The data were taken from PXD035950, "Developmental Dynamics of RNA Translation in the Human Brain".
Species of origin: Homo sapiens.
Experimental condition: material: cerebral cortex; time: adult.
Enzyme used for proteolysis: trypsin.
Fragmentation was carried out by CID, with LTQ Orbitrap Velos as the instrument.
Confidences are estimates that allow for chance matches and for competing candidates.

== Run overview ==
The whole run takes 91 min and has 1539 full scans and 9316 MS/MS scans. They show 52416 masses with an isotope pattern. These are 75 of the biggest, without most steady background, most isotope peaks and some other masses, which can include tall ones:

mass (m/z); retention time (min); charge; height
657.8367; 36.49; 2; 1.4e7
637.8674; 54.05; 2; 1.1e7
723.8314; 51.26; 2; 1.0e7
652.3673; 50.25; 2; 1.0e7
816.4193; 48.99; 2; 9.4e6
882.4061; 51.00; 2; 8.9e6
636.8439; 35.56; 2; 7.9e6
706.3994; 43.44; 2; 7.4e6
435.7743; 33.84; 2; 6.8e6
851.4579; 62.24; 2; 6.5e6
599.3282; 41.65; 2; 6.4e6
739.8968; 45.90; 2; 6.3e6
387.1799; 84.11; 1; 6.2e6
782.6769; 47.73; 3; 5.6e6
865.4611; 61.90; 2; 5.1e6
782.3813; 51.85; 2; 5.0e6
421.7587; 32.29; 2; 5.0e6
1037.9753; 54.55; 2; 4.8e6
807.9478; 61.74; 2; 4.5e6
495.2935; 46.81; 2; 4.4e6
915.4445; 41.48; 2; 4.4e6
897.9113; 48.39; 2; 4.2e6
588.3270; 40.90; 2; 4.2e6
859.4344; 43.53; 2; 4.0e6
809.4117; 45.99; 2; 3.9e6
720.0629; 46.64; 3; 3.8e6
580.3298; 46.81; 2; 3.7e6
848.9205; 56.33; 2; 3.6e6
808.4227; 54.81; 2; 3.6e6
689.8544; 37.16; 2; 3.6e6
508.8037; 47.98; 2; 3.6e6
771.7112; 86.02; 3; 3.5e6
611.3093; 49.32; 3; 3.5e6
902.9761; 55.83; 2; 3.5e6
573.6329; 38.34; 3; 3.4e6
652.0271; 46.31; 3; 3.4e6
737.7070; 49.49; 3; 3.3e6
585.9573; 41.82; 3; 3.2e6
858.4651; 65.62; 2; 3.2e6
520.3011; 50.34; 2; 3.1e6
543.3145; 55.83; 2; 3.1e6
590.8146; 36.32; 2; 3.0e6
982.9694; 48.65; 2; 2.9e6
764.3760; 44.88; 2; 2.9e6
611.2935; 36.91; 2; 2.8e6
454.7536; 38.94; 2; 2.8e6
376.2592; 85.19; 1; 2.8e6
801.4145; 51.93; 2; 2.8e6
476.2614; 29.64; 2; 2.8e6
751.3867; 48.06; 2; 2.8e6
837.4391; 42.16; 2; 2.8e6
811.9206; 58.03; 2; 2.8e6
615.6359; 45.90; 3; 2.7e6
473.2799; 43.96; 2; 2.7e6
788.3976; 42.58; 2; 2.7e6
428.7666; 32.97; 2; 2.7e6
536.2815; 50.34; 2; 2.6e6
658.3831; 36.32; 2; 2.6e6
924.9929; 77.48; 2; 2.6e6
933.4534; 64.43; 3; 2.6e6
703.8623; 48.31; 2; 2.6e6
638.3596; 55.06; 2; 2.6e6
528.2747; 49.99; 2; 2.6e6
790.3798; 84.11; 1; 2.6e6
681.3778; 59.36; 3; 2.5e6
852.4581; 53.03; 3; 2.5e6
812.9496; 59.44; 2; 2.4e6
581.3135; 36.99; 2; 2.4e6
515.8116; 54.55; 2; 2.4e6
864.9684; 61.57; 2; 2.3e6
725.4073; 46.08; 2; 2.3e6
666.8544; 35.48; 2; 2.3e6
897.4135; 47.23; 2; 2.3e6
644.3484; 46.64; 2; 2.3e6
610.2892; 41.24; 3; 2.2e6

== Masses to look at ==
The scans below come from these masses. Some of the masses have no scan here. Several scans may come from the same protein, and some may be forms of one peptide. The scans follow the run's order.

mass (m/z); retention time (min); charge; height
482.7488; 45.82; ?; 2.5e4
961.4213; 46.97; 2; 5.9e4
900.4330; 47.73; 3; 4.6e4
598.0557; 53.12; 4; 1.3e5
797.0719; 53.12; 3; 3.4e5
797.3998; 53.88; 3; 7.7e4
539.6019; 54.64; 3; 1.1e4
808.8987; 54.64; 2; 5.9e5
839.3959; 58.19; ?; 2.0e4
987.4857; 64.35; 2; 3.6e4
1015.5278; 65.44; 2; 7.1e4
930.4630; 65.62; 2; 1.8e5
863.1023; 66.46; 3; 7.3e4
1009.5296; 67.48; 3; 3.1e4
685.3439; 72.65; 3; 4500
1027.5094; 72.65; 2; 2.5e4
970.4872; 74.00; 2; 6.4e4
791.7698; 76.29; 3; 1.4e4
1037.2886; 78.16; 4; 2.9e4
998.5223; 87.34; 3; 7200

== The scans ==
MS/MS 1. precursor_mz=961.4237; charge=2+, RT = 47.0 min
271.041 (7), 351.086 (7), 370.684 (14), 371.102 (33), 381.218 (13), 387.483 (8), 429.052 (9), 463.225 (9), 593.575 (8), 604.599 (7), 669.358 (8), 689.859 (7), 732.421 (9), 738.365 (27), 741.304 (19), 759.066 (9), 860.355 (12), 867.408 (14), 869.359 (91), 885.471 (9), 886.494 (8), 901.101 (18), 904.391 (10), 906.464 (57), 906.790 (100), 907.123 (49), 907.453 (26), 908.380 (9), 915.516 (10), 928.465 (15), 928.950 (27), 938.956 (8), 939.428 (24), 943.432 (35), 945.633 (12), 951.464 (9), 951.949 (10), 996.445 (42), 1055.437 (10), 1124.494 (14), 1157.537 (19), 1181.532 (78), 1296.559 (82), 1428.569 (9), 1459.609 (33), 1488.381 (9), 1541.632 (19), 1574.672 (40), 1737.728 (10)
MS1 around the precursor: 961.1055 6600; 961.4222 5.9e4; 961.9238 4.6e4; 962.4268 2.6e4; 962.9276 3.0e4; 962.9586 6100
Rank 1: ALYDYDGQEQ[Deamidated]DELSFK (0.99)
Annotation:
m/z 381.218: y3
m/z 463.225: b4
m/z 738.365: y6
m/z 741.304: b6
m/z 860.355: y14-H2O 2+
m/z 867.408: y7
m/z 869.359: y14 2+
m/z 908.380: b8-H2O
m/z 996.445: y8
m/z 1055.437: b9
m/z 1124.494: y9
m/z 1181.532: y10
m/z 1296.559: y11
m/z 1428.569: b12
m/z 1459.609: y12
m/z 1541.632: b13
m/z 1574.672: y13
m/z 1737.728: y14

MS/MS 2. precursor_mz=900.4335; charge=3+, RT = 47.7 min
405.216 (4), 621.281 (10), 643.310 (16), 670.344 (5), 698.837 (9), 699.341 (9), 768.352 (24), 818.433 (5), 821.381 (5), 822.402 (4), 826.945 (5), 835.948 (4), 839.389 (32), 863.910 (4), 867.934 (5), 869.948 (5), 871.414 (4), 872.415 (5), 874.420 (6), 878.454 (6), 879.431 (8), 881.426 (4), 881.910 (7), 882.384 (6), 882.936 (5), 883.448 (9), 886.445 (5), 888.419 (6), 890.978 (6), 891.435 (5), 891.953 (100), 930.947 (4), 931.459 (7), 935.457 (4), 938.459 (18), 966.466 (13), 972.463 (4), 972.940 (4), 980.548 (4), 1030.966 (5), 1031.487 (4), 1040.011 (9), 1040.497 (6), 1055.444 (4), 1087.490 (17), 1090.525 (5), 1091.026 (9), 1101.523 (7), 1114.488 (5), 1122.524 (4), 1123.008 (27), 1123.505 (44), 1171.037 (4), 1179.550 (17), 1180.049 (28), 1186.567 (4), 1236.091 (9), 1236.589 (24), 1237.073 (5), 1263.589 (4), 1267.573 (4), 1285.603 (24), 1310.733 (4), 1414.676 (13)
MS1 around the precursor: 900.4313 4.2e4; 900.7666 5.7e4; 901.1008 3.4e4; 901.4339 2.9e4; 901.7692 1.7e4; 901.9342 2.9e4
Rank 1: VEIIAN[Deamidated]DQ[Deamidated]GNRTTPSYVAFTDTER (0.40); or VEILAN[Deamidated]DQ[Deamidated]GNRTTPSYVAFTDTER (0.40); or VEIIAN[Deamidated]DQGN[Deamidated]RTTPSYVAFTDTER (0.15)
Annotation (top candidate):
m/z 405.216: y3
m/z 621.281: y5
m/z 643.310: y11 2+
m/z 698.837: b13-H2O 2+
m/z 699.341: b13-NH3 2+
m/z 768.352: y6
m/z 821.381: y7-H2O
m/z 822.402: y14 2+
m/z 839.389: y7
m/z 872.415: b16-H2O 2+
m/z 879.431: y15 2+
m/z 881.426: b16 2+
m/z 930.947: b17 2+
m/z 938.459: y8
m/z 966.466: b18 2+
m/z 972.463: y17 2+
m/z 1031.487: b19-NH3 2+
m/z 1040.011: b19 2+
m/z 1087.490: y19 2+
m/z 1090.525: b20 2+
m/z 1091.026: b20 2+ M+1
m/z 1101.523: y9
m/z 1114.488: y20-NH3 2+
m/z 1123.008: y20 2+
m/z 1123.505: y20 2+ M+1
m/z 1171.037: y21-NH3 2+
m/z 1179.550: y21 2+
m/z 1180.049: y21 2+ M+1
m/z 1236.091: y22 2+
m/z 1236.589: y22 2+ M+1
m/z 1267.573: y11-H2O
m/z 1285.603: y11
m/z 1414.676: b13

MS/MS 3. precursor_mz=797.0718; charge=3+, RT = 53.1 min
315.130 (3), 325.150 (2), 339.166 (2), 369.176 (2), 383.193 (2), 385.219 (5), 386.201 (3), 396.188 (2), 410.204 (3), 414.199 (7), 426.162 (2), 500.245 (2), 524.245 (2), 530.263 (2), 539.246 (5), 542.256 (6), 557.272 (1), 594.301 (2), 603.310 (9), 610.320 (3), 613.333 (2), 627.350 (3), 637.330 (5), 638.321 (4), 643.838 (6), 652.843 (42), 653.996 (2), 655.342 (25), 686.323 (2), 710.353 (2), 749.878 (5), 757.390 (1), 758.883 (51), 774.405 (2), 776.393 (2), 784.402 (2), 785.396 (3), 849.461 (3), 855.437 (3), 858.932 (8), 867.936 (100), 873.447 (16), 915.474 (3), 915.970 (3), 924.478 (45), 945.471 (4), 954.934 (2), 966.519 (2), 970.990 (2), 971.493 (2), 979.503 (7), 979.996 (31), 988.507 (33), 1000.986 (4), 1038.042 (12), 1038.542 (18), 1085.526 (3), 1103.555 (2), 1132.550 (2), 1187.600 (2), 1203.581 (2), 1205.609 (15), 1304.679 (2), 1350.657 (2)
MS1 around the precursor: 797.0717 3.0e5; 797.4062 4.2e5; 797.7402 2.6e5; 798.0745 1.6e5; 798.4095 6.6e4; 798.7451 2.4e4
Rank 1: GGAEVQIFAPDVPQMHVIDHTK (0.99)
Annotation:
m/z 315.130: b4
m/z 383.193: int. APDV
m/z 385.219: y3
m/z 386.201: a5
m/z 396.188: b5-H2O
m/z 414.199: b5
m/z 500.245: y4
m/z 524.245: b6-H2O
m/z 542.256: b6
m/z 594.301: y10-H2O 2+
m/z 603.310: y10 2+
m/z 613.333: y5
m/z 627.350: a7
m/z 637.330: b7-H2O
m/z 638.321: b7-NH3
m/z 643.838: y11-H2O 2+
m/z 652.843: y11 2+
m/z 655.342: b7
m/z 710.353: y12 2+
m/z 749.878: y13-H2O 2+
m/z 758.883: y13 2+
m/z 784.402: b8-H2O
m/z 849.461: y7
m/z 855.437: b9-H2O
m/z 858.932: y15-H2O 2+
m/z 867.936: y15 2+
m/z 873.447: b9
m/z 915.474: y16-H2O 2+
m/z 915.970: y16-NH3 2+
m/z 924.478: y16 2+
m/z 979.503: y17-H2O 2+
m/z 979.996: y17-NH3 2+
m/z 988.507: y17 2+
m/z 1038.042: y18 2+
m/z 1038.542: y18 2+ M+1
m/z 1085.526: b11
m/z 1187.600: y10-H2O
m/z 1205.609: y10
m/z 1304.679: y11

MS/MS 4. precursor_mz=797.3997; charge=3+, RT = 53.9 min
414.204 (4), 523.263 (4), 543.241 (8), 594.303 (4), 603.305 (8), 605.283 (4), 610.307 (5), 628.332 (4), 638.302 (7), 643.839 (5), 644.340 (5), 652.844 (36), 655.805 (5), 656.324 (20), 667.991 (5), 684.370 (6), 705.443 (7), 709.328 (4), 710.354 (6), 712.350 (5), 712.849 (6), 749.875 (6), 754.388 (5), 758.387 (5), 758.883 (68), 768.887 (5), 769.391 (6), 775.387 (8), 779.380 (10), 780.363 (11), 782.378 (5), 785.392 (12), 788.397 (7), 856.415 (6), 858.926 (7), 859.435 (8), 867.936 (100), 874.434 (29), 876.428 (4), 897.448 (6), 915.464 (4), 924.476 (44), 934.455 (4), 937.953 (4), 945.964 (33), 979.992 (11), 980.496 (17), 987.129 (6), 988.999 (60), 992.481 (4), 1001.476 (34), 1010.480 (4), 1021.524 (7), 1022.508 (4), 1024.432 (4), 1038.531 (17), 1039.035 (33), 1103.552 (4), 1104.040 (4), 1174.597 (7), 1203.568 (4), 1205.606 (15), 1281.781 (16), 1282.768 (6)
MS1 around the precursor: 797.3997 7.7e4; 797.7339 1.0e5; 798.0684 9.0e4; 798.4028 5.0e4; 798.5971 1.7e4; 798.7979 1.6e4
Against scan 3, the neutral mass is about 0.98 Da heavier. Shared peaks include that scan's b5, y10, y10 2+, y11 2+, y12 2+, y13 2+, y15 2+ and y16 2+. Moved by the same mass, divided by the ion's charge: scan 3's b6 to 543.241, b7 to 656.324, b9 to 874.434, y17 2+ to 988.999, y18 2+ to 1038.531.
Rank 1: GGAEVQ[Deamidated]IFAPDVPQMHVIDHTK (0.90)
Annotation:
m/z 414.204: b5
m/z 543.241: b6
m/z 594.303: y10-H2O 2+
m/z 603.305: y10 2+
m/z 628.332: a7
m/z 643.839: y11-H2O 2+
m/z 644.340: y11-H2O 2+ M+1
m/z 652.844: y11 2+
m/z 656.324: b7
m/z 710.354: y12 2+
m/z 749.875: y13-H2O 2+
m/z 758.883: y13 2+
m/z 785.392: b8-H2O
m/z 856.415: b9-H2O
m/z 858.926: y15-H2O 2+
m/z 859.435: y15-H2O 2+ M+1
m/z 867.936: y15 2+
m/z 874.434: b9
m/z 915.464: y16-H2O 2+
m/z 924.476: y16 2+
m/z 945.964: b18 2+
m/z 979.992: y17-H2O 2+
m/z 980.496: y8
m/z 988.999: y17 2+
m/z 1038.531: y18 2+
m/z 1039.035: y18 2+ M+1
m/z 1205.606: y10

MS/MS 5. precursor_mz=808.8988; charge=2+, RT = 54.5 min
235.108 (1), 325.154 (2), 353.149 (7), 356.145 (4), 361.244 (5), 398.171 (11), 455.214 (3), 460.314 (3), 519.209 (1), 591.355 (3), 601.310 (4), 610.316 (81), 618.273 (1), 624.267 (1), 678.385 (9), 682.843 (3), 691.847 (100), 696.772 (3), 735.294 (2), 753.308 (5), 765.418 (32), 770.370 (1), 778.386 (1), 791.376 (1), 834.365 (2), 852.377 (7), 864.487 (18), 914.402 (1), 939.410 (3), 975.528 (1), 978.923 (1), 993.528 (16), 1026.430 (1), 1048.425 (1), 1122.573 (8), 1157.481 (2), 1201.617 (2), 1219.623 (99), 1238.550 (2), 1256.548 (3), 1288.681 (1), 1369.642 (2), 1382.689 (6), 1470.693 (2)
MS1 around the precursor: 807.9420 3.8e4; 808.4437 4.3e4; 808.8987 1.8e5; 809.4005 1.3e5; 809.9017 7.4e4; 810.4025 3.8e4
Rank 1: SFYPEEVSSMVLTK (0.99)
Annotation:
m/z 235.108: b2
m/z 356.145: int. PEE
m/z 361.244: y3
m/z 398.171: b3
m/z 455.214: int. PEEV
m/z 460.314: y4
m/z 519.209: int. YPEE
m/z 591.355: y5
m/z 601.310: y11-H2O 2+
m/z 610.316: y11 2+
m/z 624.267: b5
m/z 678.385: y6
m/z 682.843: y12-H2O 2+
m/z 691.847: y12 2+
m/z 735.294: b6-H2O
m/z 753.308: b6
m/z 765.418: y7
m/z 834.365: b7-H2O
m/z 852.377: b7
m/z 864.487: y8
m/z 939.410: b8
m/z 993.528: y9
m/z 1122.573: y10
m/z 1157.481: b10
m/z 1201.617: y11-H2O
m/z 1219.623: y11
m/z 1238.550: b11-H2O
m/z 1256.548: b11
m/z 1369.642: b12
m/z 1382.689: y12
m/z 1470.693: b13

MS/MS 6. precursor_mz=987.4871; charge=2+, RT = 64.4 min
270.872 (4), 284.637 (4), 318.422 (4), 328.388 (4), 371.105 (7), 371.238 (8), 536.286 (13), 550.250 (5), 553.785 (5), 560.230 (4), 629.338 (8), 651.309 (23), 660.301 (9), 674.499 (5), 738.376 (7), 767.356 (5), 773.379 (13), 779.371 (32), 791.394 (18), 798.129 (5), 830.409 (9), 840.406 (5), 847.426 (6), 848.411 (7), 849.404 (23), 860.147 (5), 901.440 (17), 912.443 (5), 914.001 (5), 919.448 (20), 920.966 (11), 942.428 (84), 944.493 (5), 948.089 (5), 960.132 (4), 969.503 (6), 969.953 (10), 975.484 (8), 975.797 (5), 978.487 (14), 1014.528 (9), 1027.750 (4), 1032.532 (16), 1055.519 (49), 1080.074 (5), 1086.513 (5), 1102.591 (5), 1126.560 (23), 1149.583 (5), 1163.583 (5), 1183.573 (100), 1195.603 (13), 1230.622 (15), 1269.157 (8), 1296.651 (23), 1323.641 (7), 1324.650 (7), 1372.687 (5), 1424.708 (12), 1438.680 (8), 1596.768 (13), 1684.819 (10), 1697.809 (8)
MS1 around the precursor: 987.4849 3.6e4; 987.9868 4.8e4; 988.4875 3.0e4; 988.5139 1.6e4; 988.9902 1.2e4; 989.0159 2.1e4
Rank 1: YITGDQLGALYQDFVRD (0.99)
Annotation:
m/z 536.286: y4
m/z 550.250: b5
m/z 651.309: y5
m/z 660.301: b6-H2O
m/z 773.379: b7-H2O
m/z 779.371: y6
m/z 791.394: b7
m/z 830.409: b8-H2O
m/z 840.406: y15-H2O 2+
m/z 848.411: b8
m/z 849.404: y15 2+
m/z 901.440: b9-H2O
m/z 912.443: b16-NH3 2+
m/z 919.448: b9
m/z 920.966: b16 2+
m/z 942.428: y7
m/z 978.487: prec-H2O 2+
m/z 1014.528: b10-H2O
m/z 1032.532: b10
m/z 1055.519: y8
m/z 1126.560: y9
m/z 1183.573: y10
m/z 1195.603: b11
m/z 1296.651: y11
m/z 1323.641: b12
m/z 1324.650: b12 M+1
m/z 1424.708: y12
m/z 1438.680: b13
m/z 1596.768: y14
m/z 1684.819: b15
m/z 1697.809: y15

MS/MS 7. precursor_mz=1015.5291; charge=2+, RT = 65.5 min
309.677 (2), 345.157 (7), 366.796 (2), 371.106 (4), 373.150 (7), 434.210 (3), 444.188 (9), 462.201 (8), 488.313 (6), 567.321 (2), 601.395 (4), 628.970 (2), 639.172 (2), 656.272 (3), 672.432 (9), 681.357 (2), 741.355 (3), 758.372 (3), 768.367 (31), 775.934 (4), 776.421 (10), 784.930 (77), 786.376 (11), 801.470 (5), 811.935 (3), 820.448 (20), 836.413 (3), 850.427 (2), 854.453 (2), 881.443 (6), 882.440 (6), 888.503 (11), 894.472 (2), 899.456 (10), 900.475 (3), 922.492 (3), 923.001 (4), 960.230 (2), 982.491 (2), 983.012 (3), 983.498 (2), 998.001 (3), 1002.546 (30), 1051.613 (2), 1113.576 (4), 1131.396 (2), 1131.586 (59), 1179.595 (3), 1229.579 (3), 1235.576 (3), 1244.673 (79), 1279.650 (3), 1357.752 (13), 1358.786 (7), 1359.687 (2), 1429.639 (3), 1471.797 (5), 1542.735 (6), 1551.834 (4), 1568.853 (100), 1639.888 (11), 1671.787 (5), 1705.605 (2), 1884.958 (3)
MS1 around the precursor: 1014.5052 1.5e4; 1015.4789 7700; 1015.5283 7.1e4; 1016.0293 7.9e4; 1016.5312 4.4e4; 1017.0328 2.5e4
Rank 1: EGGFAPNILENSEALELVK (0.99)
Annotation:
m/z 373.150: b4-H2O
m/z 444.188: b5-H2O
m/z 462.201: b5
m/z 488.313: y4
m/z 601.395: y5
m/z 656.272: b7-NH3
m/z 672.432: y6
m/z 681.357: int. PNILEN
m/z 768.367: b8-H2O
m/z 776.421: y14-NH3 2+
m/z 784.930: y14 2+
m/z 786.376: b8
m/z 801.470: y7
m/z 811.935: y15-NH3 2+
m/z 820.448: y15 2+
m/z 881.443: b9-H2O
m/z 882.440: b9-NH3
m/z 888.503: y8
m/z 899.456: b9
m/z 922.492: y17 2+
m/z 923.001: y17 2+ M+1
m/z 1002.546: y9
m/z 1113.576: y10-H2O
m/z 1131.586: y10
m/z 1229.579: b12
m/z 1244.673: y11
m/z 1357.752: y12
m/z 1471.797: y13
m/z 1542.735: b15
m/z 1551.834: y14-NH3
m/z 1568.853: y14
m/z 1639.888: y15
m/z 1671.787: b16

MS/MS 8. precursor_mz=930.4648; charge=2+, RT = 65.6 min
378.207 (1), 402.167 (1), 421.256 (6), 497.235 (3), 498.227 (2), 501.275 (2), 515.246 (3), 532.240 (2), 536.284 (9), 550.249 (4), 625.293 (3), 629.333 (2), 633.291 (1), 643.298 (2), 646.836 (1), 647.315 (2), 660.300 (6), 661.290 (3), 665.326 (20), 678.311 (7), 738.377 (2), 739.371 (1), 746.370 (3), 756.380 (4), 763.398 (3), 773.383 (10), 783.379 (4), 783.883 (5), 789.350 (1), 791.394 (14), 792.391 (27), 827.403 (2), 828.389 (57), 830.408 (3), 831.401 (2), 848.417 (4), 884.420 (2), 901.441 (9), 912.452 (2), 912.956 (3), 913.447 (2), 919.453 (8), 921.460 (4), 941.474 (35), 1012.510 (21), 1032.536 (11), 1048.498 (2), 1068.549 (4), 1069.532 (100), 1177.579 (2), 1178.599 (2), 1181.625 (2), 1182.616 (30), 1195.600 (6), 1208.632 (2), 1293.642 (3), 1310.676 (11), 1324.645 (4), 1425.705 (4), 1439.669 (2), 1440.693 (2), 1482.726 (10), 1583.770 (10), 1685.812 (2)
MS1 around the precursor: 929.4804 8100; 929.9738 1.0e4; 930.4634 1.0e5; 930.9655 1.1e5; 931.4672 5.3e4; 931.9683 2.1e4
Compared with scan 6, this peptide measures about 114.04 Da lighter. Shared peaks include that scan's b5, b7, b8, b9, b10 and b11. Shifted by that mass: that scan's b13 to 1324.645 (b12 here), y6 to 665.326 (y5 here), y7 to 828.389 (y6 here), y8 to 941.474 (y7 here), y9 to 1012.510 (y8 here).
Rank 1: YITGDQLGALYQ[Deamidated]DFVR (0.99)
Annotation:
m/z 378.207: b3
m/z 421.256: y3
m/z 532.240: b5-H2O
m/z 536.284: y4
m/z 550.249: b5
m/z 646.836: y11-H2O 2+
m/z 647.315: y5-H2O
m/z 660.300: b6-H2O
m/z 661.290: b6-NH3
m/z 665.326: y5
m/z 678.311: b6
m/z 763.398: a7
m/z 773.383: b7-H2O
m/z 783.379: y14-H2O 2+
m/z 783.883: y14-NH3 2+
m/z 791.394: b7
m/z 792.391: y14 2+
m/z 828.389: y6
m/z 830.408: b8-H2O
m/z 848.417: b8
m/z 901.441: b9-H2O
m/z 919.453: b9
m/z 921.460: prec-H2O 2+
m/z 941.474: y7
m/z 1012.510: y8
m/z 1032.536: b10
m/z 1069.532: y9
m/z 1182.616: y10
m/z 1195.600: b11
m/z 1293.642: y11-NH3
m/z 1310.676: y11
m/z 1324.645: b12
m/z 1425.705: y12
m/z 1439.669: b13
m/z 1482.726: y13
m/z 1583.770: y14
m/z 1685.812: b15

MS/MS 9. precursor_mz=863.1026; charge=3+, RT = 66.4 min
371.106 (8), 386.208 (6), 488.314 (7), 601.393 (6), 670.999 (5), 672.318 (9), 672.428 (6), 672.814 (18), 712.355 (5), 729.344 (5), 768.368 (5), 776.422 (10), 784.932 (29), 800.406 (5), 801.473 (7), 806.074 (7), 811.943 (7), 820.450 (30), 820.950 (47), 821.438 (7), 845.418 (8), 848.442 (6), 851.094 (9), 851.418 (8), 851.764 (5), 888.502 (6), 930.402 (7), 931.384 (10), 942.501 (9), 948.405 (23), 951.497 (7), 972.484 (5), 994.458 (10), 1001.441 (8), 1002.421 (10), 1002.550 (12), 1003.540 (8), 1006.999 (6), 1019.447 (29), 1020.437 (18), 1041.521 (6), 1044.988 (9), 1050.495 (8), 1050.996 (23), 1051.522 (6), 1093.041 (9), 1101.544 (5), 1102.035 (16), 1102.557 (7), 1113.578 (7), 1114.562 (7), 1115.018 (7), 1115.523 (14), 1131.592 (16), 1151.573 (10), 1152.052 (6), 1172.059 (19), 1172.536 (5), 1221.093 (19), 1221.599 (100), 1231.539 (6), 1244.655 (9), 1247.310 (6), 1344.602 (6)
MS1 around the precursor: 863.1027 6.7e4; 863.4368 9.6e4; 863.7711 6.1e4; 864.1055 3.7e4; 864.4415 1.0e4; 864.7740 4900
Relative to scan 7, the neutral mass is about 557.24 Da heavier. Recurring here: that scan's y5, y6, y7, y8, y9, y10, y14 2+ and y15 2+. Shifted by that mass: that scan's b5 to 1019.447 (b11 here).
Rank 1: ATNVGDEGGFAPNILENSEALELVK (0.90)
Annotation:
m/z 386.208: b4
m/z 488.314: y4
m/z 601.393: y5
m/z 672.428: y6
m/z 776.422: y14-NH3 2+
m/z 784.932: y14 2+
m/z 801.473: y7
m/z 811.943: y15-NH3 2+
m/z 820.450: y15 2+
m/z 820.950: y15 2+ M+1
m/z 888.502: y8
m/z 930.402: b10-H2O
m/z 931.384: b10-NH3
m/z 942.501: y18-NH3 2+
m/z 948.405: b10
m/z 1001.441: b11-H2O
m/z 1002.421: b11-NH3
m/z 1002.550: y9
m/z 1019.447: b11
m/z 1093.041: y21-NH3 2+
m/z 1101.544: y21 2+
m/z 1113.578: y10-H2O
m/z 1114.562: y10-NH3
m/z 1131.592: y10

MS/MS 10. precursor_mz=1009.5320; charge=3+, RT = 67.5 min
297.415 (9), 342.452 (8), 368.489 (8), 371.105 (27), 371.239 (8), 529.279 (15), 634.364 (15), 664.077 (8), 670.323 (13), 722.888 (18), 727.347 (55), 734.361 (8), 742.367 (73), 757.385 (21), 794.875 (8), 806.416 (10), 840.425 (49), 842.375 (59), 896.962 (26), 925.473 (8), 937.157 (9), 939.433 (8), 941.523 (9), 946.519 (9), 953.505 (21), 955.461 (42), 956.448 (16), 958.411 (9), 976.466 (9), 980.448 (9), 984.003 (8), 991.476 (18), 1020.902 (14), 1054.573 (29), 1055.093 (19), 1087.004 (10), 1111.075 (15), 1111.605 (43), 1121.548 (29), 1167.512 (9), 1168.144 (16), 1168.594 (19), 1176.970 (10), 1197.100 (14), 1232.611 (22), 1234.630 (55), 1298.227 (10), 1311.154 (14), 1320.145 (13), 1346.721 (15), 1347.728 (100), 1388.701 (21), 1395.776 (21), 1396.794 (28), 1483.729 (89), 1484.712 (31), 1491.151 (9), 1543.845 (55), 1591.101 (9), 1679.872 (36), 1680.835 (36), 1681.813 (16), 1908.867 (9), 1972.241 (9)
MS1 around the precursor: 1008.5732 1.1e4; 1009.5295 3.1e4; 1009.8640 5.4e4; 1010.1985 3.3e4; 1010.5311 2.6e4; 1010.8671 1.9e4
Rank 1: HIAQLAGN[Deamidated]SDLILPVPAFNVIN[Deamidated]GGSHAGNK (0.90)
Annotation:
m/z 634.364: b6
m/z 670.323: y7
m/z 722.888: b14 2+
m/z 727.347: y8
m/z 742.367: y15 2+
m/z 806.416: b8
m/z 840.425: y17 2+
m/z 842.375: y9
m/z 896.962: y18 2+
m/z 953.505: y19 2+
m/z 955.461: y10
m/z 1111.075: y22 2+
m/z 1121.548: b11
m/z 1168.594: y12
m/z 1197.100: y24 2+
m/z 1232.611: y25 2+
m/z 1234.630: b12
m/z 1311.154: b26-NH3 2+
m/z 1347.728: b13
m/z 1388.701: y28 2+
m/z 1483.729: y15
m/z 1543.845: b15
m/z 1679.872: y17

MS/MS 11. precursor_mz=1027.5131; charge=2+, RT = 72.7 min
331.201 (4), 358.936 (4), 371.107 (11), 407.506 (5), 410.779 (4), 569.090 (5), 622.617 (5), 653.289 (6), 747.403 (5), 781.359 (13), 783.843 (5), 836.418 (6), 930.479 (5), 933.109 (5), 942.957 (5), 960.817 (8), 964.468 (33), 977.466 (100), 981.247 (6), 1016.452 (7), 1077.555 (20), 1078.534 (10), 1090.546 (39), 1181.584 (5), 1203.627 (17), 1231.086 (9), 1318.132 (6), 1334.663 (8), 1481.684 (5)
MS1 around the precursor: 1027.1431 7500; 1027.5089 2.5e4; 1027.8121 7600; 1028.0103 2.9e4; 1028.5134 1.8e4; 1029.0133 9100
Rank 1: LAMQEFMILPVGAESFRD (0.90)
Annotation:
m/z 653.289: y5
m/z 781.359: y7
m/z 964.468: b8
m/z 977.466: y9
m/z 1077.555: b9
m/z 1090.546: y10
m/z 1203.627: y11
m/z 1334.663: y12

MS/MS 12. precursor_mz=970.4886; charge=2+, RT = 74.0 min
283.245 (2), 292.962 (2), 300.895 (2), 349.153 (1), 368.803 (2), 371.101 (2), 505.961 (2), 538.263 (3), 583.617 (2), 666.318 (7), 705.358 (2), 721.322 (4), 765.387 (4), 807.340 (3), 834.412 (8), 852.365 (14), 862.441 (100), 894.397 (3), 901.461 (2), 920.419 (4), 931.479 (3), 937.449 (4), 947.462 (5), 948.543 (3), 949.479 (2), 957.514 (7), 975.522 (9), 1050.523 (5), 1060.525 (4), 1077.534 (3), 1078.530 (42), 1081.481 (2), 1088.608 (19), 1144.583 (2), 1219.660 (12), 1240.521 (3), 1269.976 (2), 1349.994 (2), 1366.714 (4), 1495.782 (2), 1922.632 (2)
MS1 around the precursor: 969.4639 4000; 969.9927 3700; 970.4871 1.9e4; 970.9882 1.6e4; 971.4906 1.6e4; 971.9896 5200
Rank 1: LAMQ[Deamidated]EFMILPVGAESFR (0.95)
Annotation:
m/z 538.263: y4
m/z 666.318: y6
m/z 721.322: b6
m/z 765.387: y7
m/z 852.365: b7
m/z 862.441: y8
m/z 957.514: y9-H2O
m/z 975.522: y9
m/z 1060.525: b9-H2O
m/z 1078.530: b9
m/z 1088.608: y10
m/z 1219.660: y11
m/z 1366.714: y12
m/z 1495.782: y13

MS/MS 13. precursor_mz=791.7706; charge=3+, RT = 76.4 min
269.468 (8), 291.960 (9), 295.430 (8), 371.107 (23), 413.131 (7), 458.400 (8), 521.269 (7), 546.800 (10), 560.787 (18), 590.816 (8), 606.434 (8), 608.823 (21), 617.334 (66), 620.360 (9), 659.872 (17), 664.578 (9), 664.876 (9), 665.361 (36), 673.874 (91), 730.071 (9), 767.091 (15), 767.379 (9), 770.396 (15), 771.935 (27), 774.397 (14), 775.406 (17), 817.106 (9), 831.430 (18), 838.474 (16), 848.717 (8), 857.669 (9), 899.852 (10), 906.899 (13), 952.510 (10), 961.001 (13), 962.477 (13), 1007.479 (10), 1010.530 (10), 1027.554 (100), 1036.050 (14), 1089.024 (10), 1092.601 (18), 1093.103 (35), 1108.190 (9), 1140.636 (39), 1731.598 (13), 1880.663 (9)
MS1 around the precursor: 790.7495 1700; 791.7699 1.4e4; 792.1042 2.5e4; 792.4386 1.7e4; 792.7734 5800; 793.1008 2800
Rank 1: HIAQLAGNSDLILPVPAFNVING (0.90)
Annotation:
m/z 560.787: b11 2+
m/z 608.823: b12-NH3 2+
m/z 617.334: b12 2+
m/z 664.876: b13-H2O 2+
m/z 665.361: b13-NH3 2+
m/z 673.874: b13 2+
m/z 771.935: b15 2+
m/z 831.430: y8
m/z 1007.479: b10
m/z 1010.530: y10-NH3
m/z 1027.554: y10
m/z 1036.050: b20 2+
m/z 1092.601: b21 2+
m/z 1093.103: b21 2+ M+1
m/z 1140.636: y11

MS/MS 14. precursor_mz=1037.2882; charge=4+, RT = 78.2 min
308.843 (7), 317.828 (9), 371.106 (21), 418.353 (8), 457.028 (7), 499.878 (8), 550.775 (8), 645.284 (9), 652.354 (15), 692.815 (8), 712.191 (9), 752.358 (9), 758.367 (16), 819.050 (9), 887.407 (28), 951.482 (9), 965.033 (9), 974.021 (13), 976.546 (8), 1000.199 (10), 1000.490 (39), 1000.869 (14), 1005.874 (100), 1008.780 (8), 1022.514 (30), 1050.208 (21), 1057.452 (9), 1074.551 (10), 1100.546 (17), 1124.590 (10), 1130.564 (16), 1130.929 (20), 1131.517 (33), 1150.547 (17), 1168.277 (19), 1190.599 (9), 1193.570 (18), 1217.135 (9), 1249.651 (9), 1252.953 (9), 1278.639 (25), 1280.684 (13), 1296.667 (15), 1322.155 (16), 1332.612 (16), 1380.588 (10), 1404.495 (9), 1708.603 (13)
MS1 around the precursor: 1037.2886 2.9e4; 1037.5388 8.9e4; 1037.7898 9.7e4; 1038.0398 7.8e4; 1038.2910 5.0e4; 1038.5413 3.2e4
Rank 1: AVDHINSTIAPALISSGLSVVEQEKLDNLMLELD[Dehydrated]GTENK (0.25); or AVDHINSTIAPALISSGLSVVEQEKLDNLMLELDGTE[Dehydrated]NK (0.05); or something unlisted (0.70)
Annotation (top candidate):
m/z 645.284: y6
m/z 652.354: b13 2+
m/z 758.367: y7
m/z 887.407: y8
m/z 951.482: b9
m/z 965.033: b20-H2O 2+
m/z 974.021: b20 2+
m/z 1000.490: y9
m/z 1005.874: b29 3+
m/z 1022.514: b10
m/z 1100.546: y19 2+
m/z 1131.517: y10
m/z 1190.599: b12
m/z 1278.639: y23 2+
m/z 1280.684: b25 2+
m/z 1322.155: y24 2+

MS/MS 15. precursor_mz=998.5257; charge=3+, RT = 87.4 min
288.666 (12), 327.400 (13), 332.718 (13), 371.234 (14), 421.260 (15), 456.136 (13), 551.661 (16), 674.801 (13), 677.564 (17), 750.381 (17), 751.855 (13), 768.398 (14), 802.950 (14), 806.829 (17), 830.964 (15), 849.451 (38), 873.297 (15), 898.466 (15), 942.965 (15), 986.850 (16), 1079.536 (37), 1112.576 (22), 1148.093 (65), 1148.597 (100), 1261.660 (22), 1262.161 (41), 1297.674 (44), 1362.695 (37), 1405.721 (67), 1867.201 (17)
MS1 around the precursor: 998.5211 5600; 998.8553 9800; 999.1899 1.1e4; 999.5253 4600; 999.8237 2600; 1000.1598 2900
Rank 1: LASQAN[Deamidated]IAQVLAELKEYATEVDVDFVR (0.65); or LASQANIAQ[Deamidated]VLAELKEYATEVDVDFVR (0.15); or something unlisted (0.20)
Annotation (top candidate):
m/z 421.260: y3
m/z 750.381: y6
m/z 849.451: y7
m/z 898.466: b9
m/z 1079.536: y9
m/z 1112.576: y19 2+
m/z 1148.093: y20 2+
m/z 1148.597: y20 2+ M+1
m/z 1262.161: y22 2+
m/z 1297.674: y23 2+

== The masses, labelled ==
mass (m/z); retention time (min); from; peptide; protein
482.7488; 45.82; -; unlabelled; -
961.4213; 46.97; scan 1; ALYDYDGQEQ[Deamidated]DELSFK; PACSIN1
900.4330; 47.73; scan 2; VEIIAN[Deamidated]DQ[Deamidated]GNRTTPSYVAFTDTER (site uncertain); HSPA8 (or a close relative)
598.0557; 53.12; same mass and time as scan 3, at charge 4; GGAEVQIFAPDVPQMHVIDHTK; GATD3
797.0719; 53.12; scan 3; GGAEVQIFAPDVPQMHVIDHTK; GATD3
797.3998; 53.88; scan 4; GGAEVQ[Deamidated]IFAPDVPQMHVIDHTK; GATD3
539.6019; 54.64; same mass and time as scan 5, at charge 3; SFYPEEVSSMVLTK; HSPA8
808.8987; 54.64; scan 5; SFYPEEVSSMVLTK; HSPA8
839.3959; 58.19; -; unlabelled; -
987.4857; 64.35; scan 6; YITGDQLGALYQDFVRD; ENO2
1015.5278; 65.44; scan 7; EGGFAPNILENSEALELVK; ENO2
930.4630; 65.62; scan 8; YITGDQLGALYQ[Deamidated]DFVR; ENO2
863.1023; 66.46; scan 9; ATNVGDEGGFAPNILENSEALELVK; ENO2
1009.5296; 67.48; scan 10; HIAQLAGN[Deamidated]SDLILPVPAFNVIN[Deamidated]GGSHAGNK; ENO2
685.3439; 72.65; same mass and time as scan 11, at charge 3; LAMQEFMILPVGAESFRD; ENO2
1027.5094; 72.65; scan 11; LAMQEFMILPVGAESFRD; ENO2
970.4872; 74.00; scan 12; LAMQ[Deamidated]EFMILPVGAESFR; ENO2
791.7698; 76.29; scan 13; HIAQLAGNSDLILPVPAFNVING; ENO2
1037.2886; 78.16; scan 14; AVDHINSTIAPALISSGLSVVEQEKLDNLMLELD[Dehydrated]GTENK (only a guess); ENO2, if the peptide is right
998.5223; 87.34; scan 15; LASQAN[Deamidated]IAQVLAELKEYATEVDVDFVR (uncertain); AP2B1 (or a close relative), if the peptide is right

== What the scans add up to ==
- Scans 2 and 5: 2 peptides of Heat shock cognate 71 kDa protein (HSPA8, P11142). These scans cover residues 26-49 and 113-126 of its 646 residues. 1 of the peptides could also come from a close relative.
- Scans 6, 7, 8, 9, 10, 11, 12 and 13: 8 peptides of Gamma-enolase (ENO2, P09104). These scans cover residues 133-180, 204-228 and 270-286 of its 434 residues. Scan 14 may belong here too.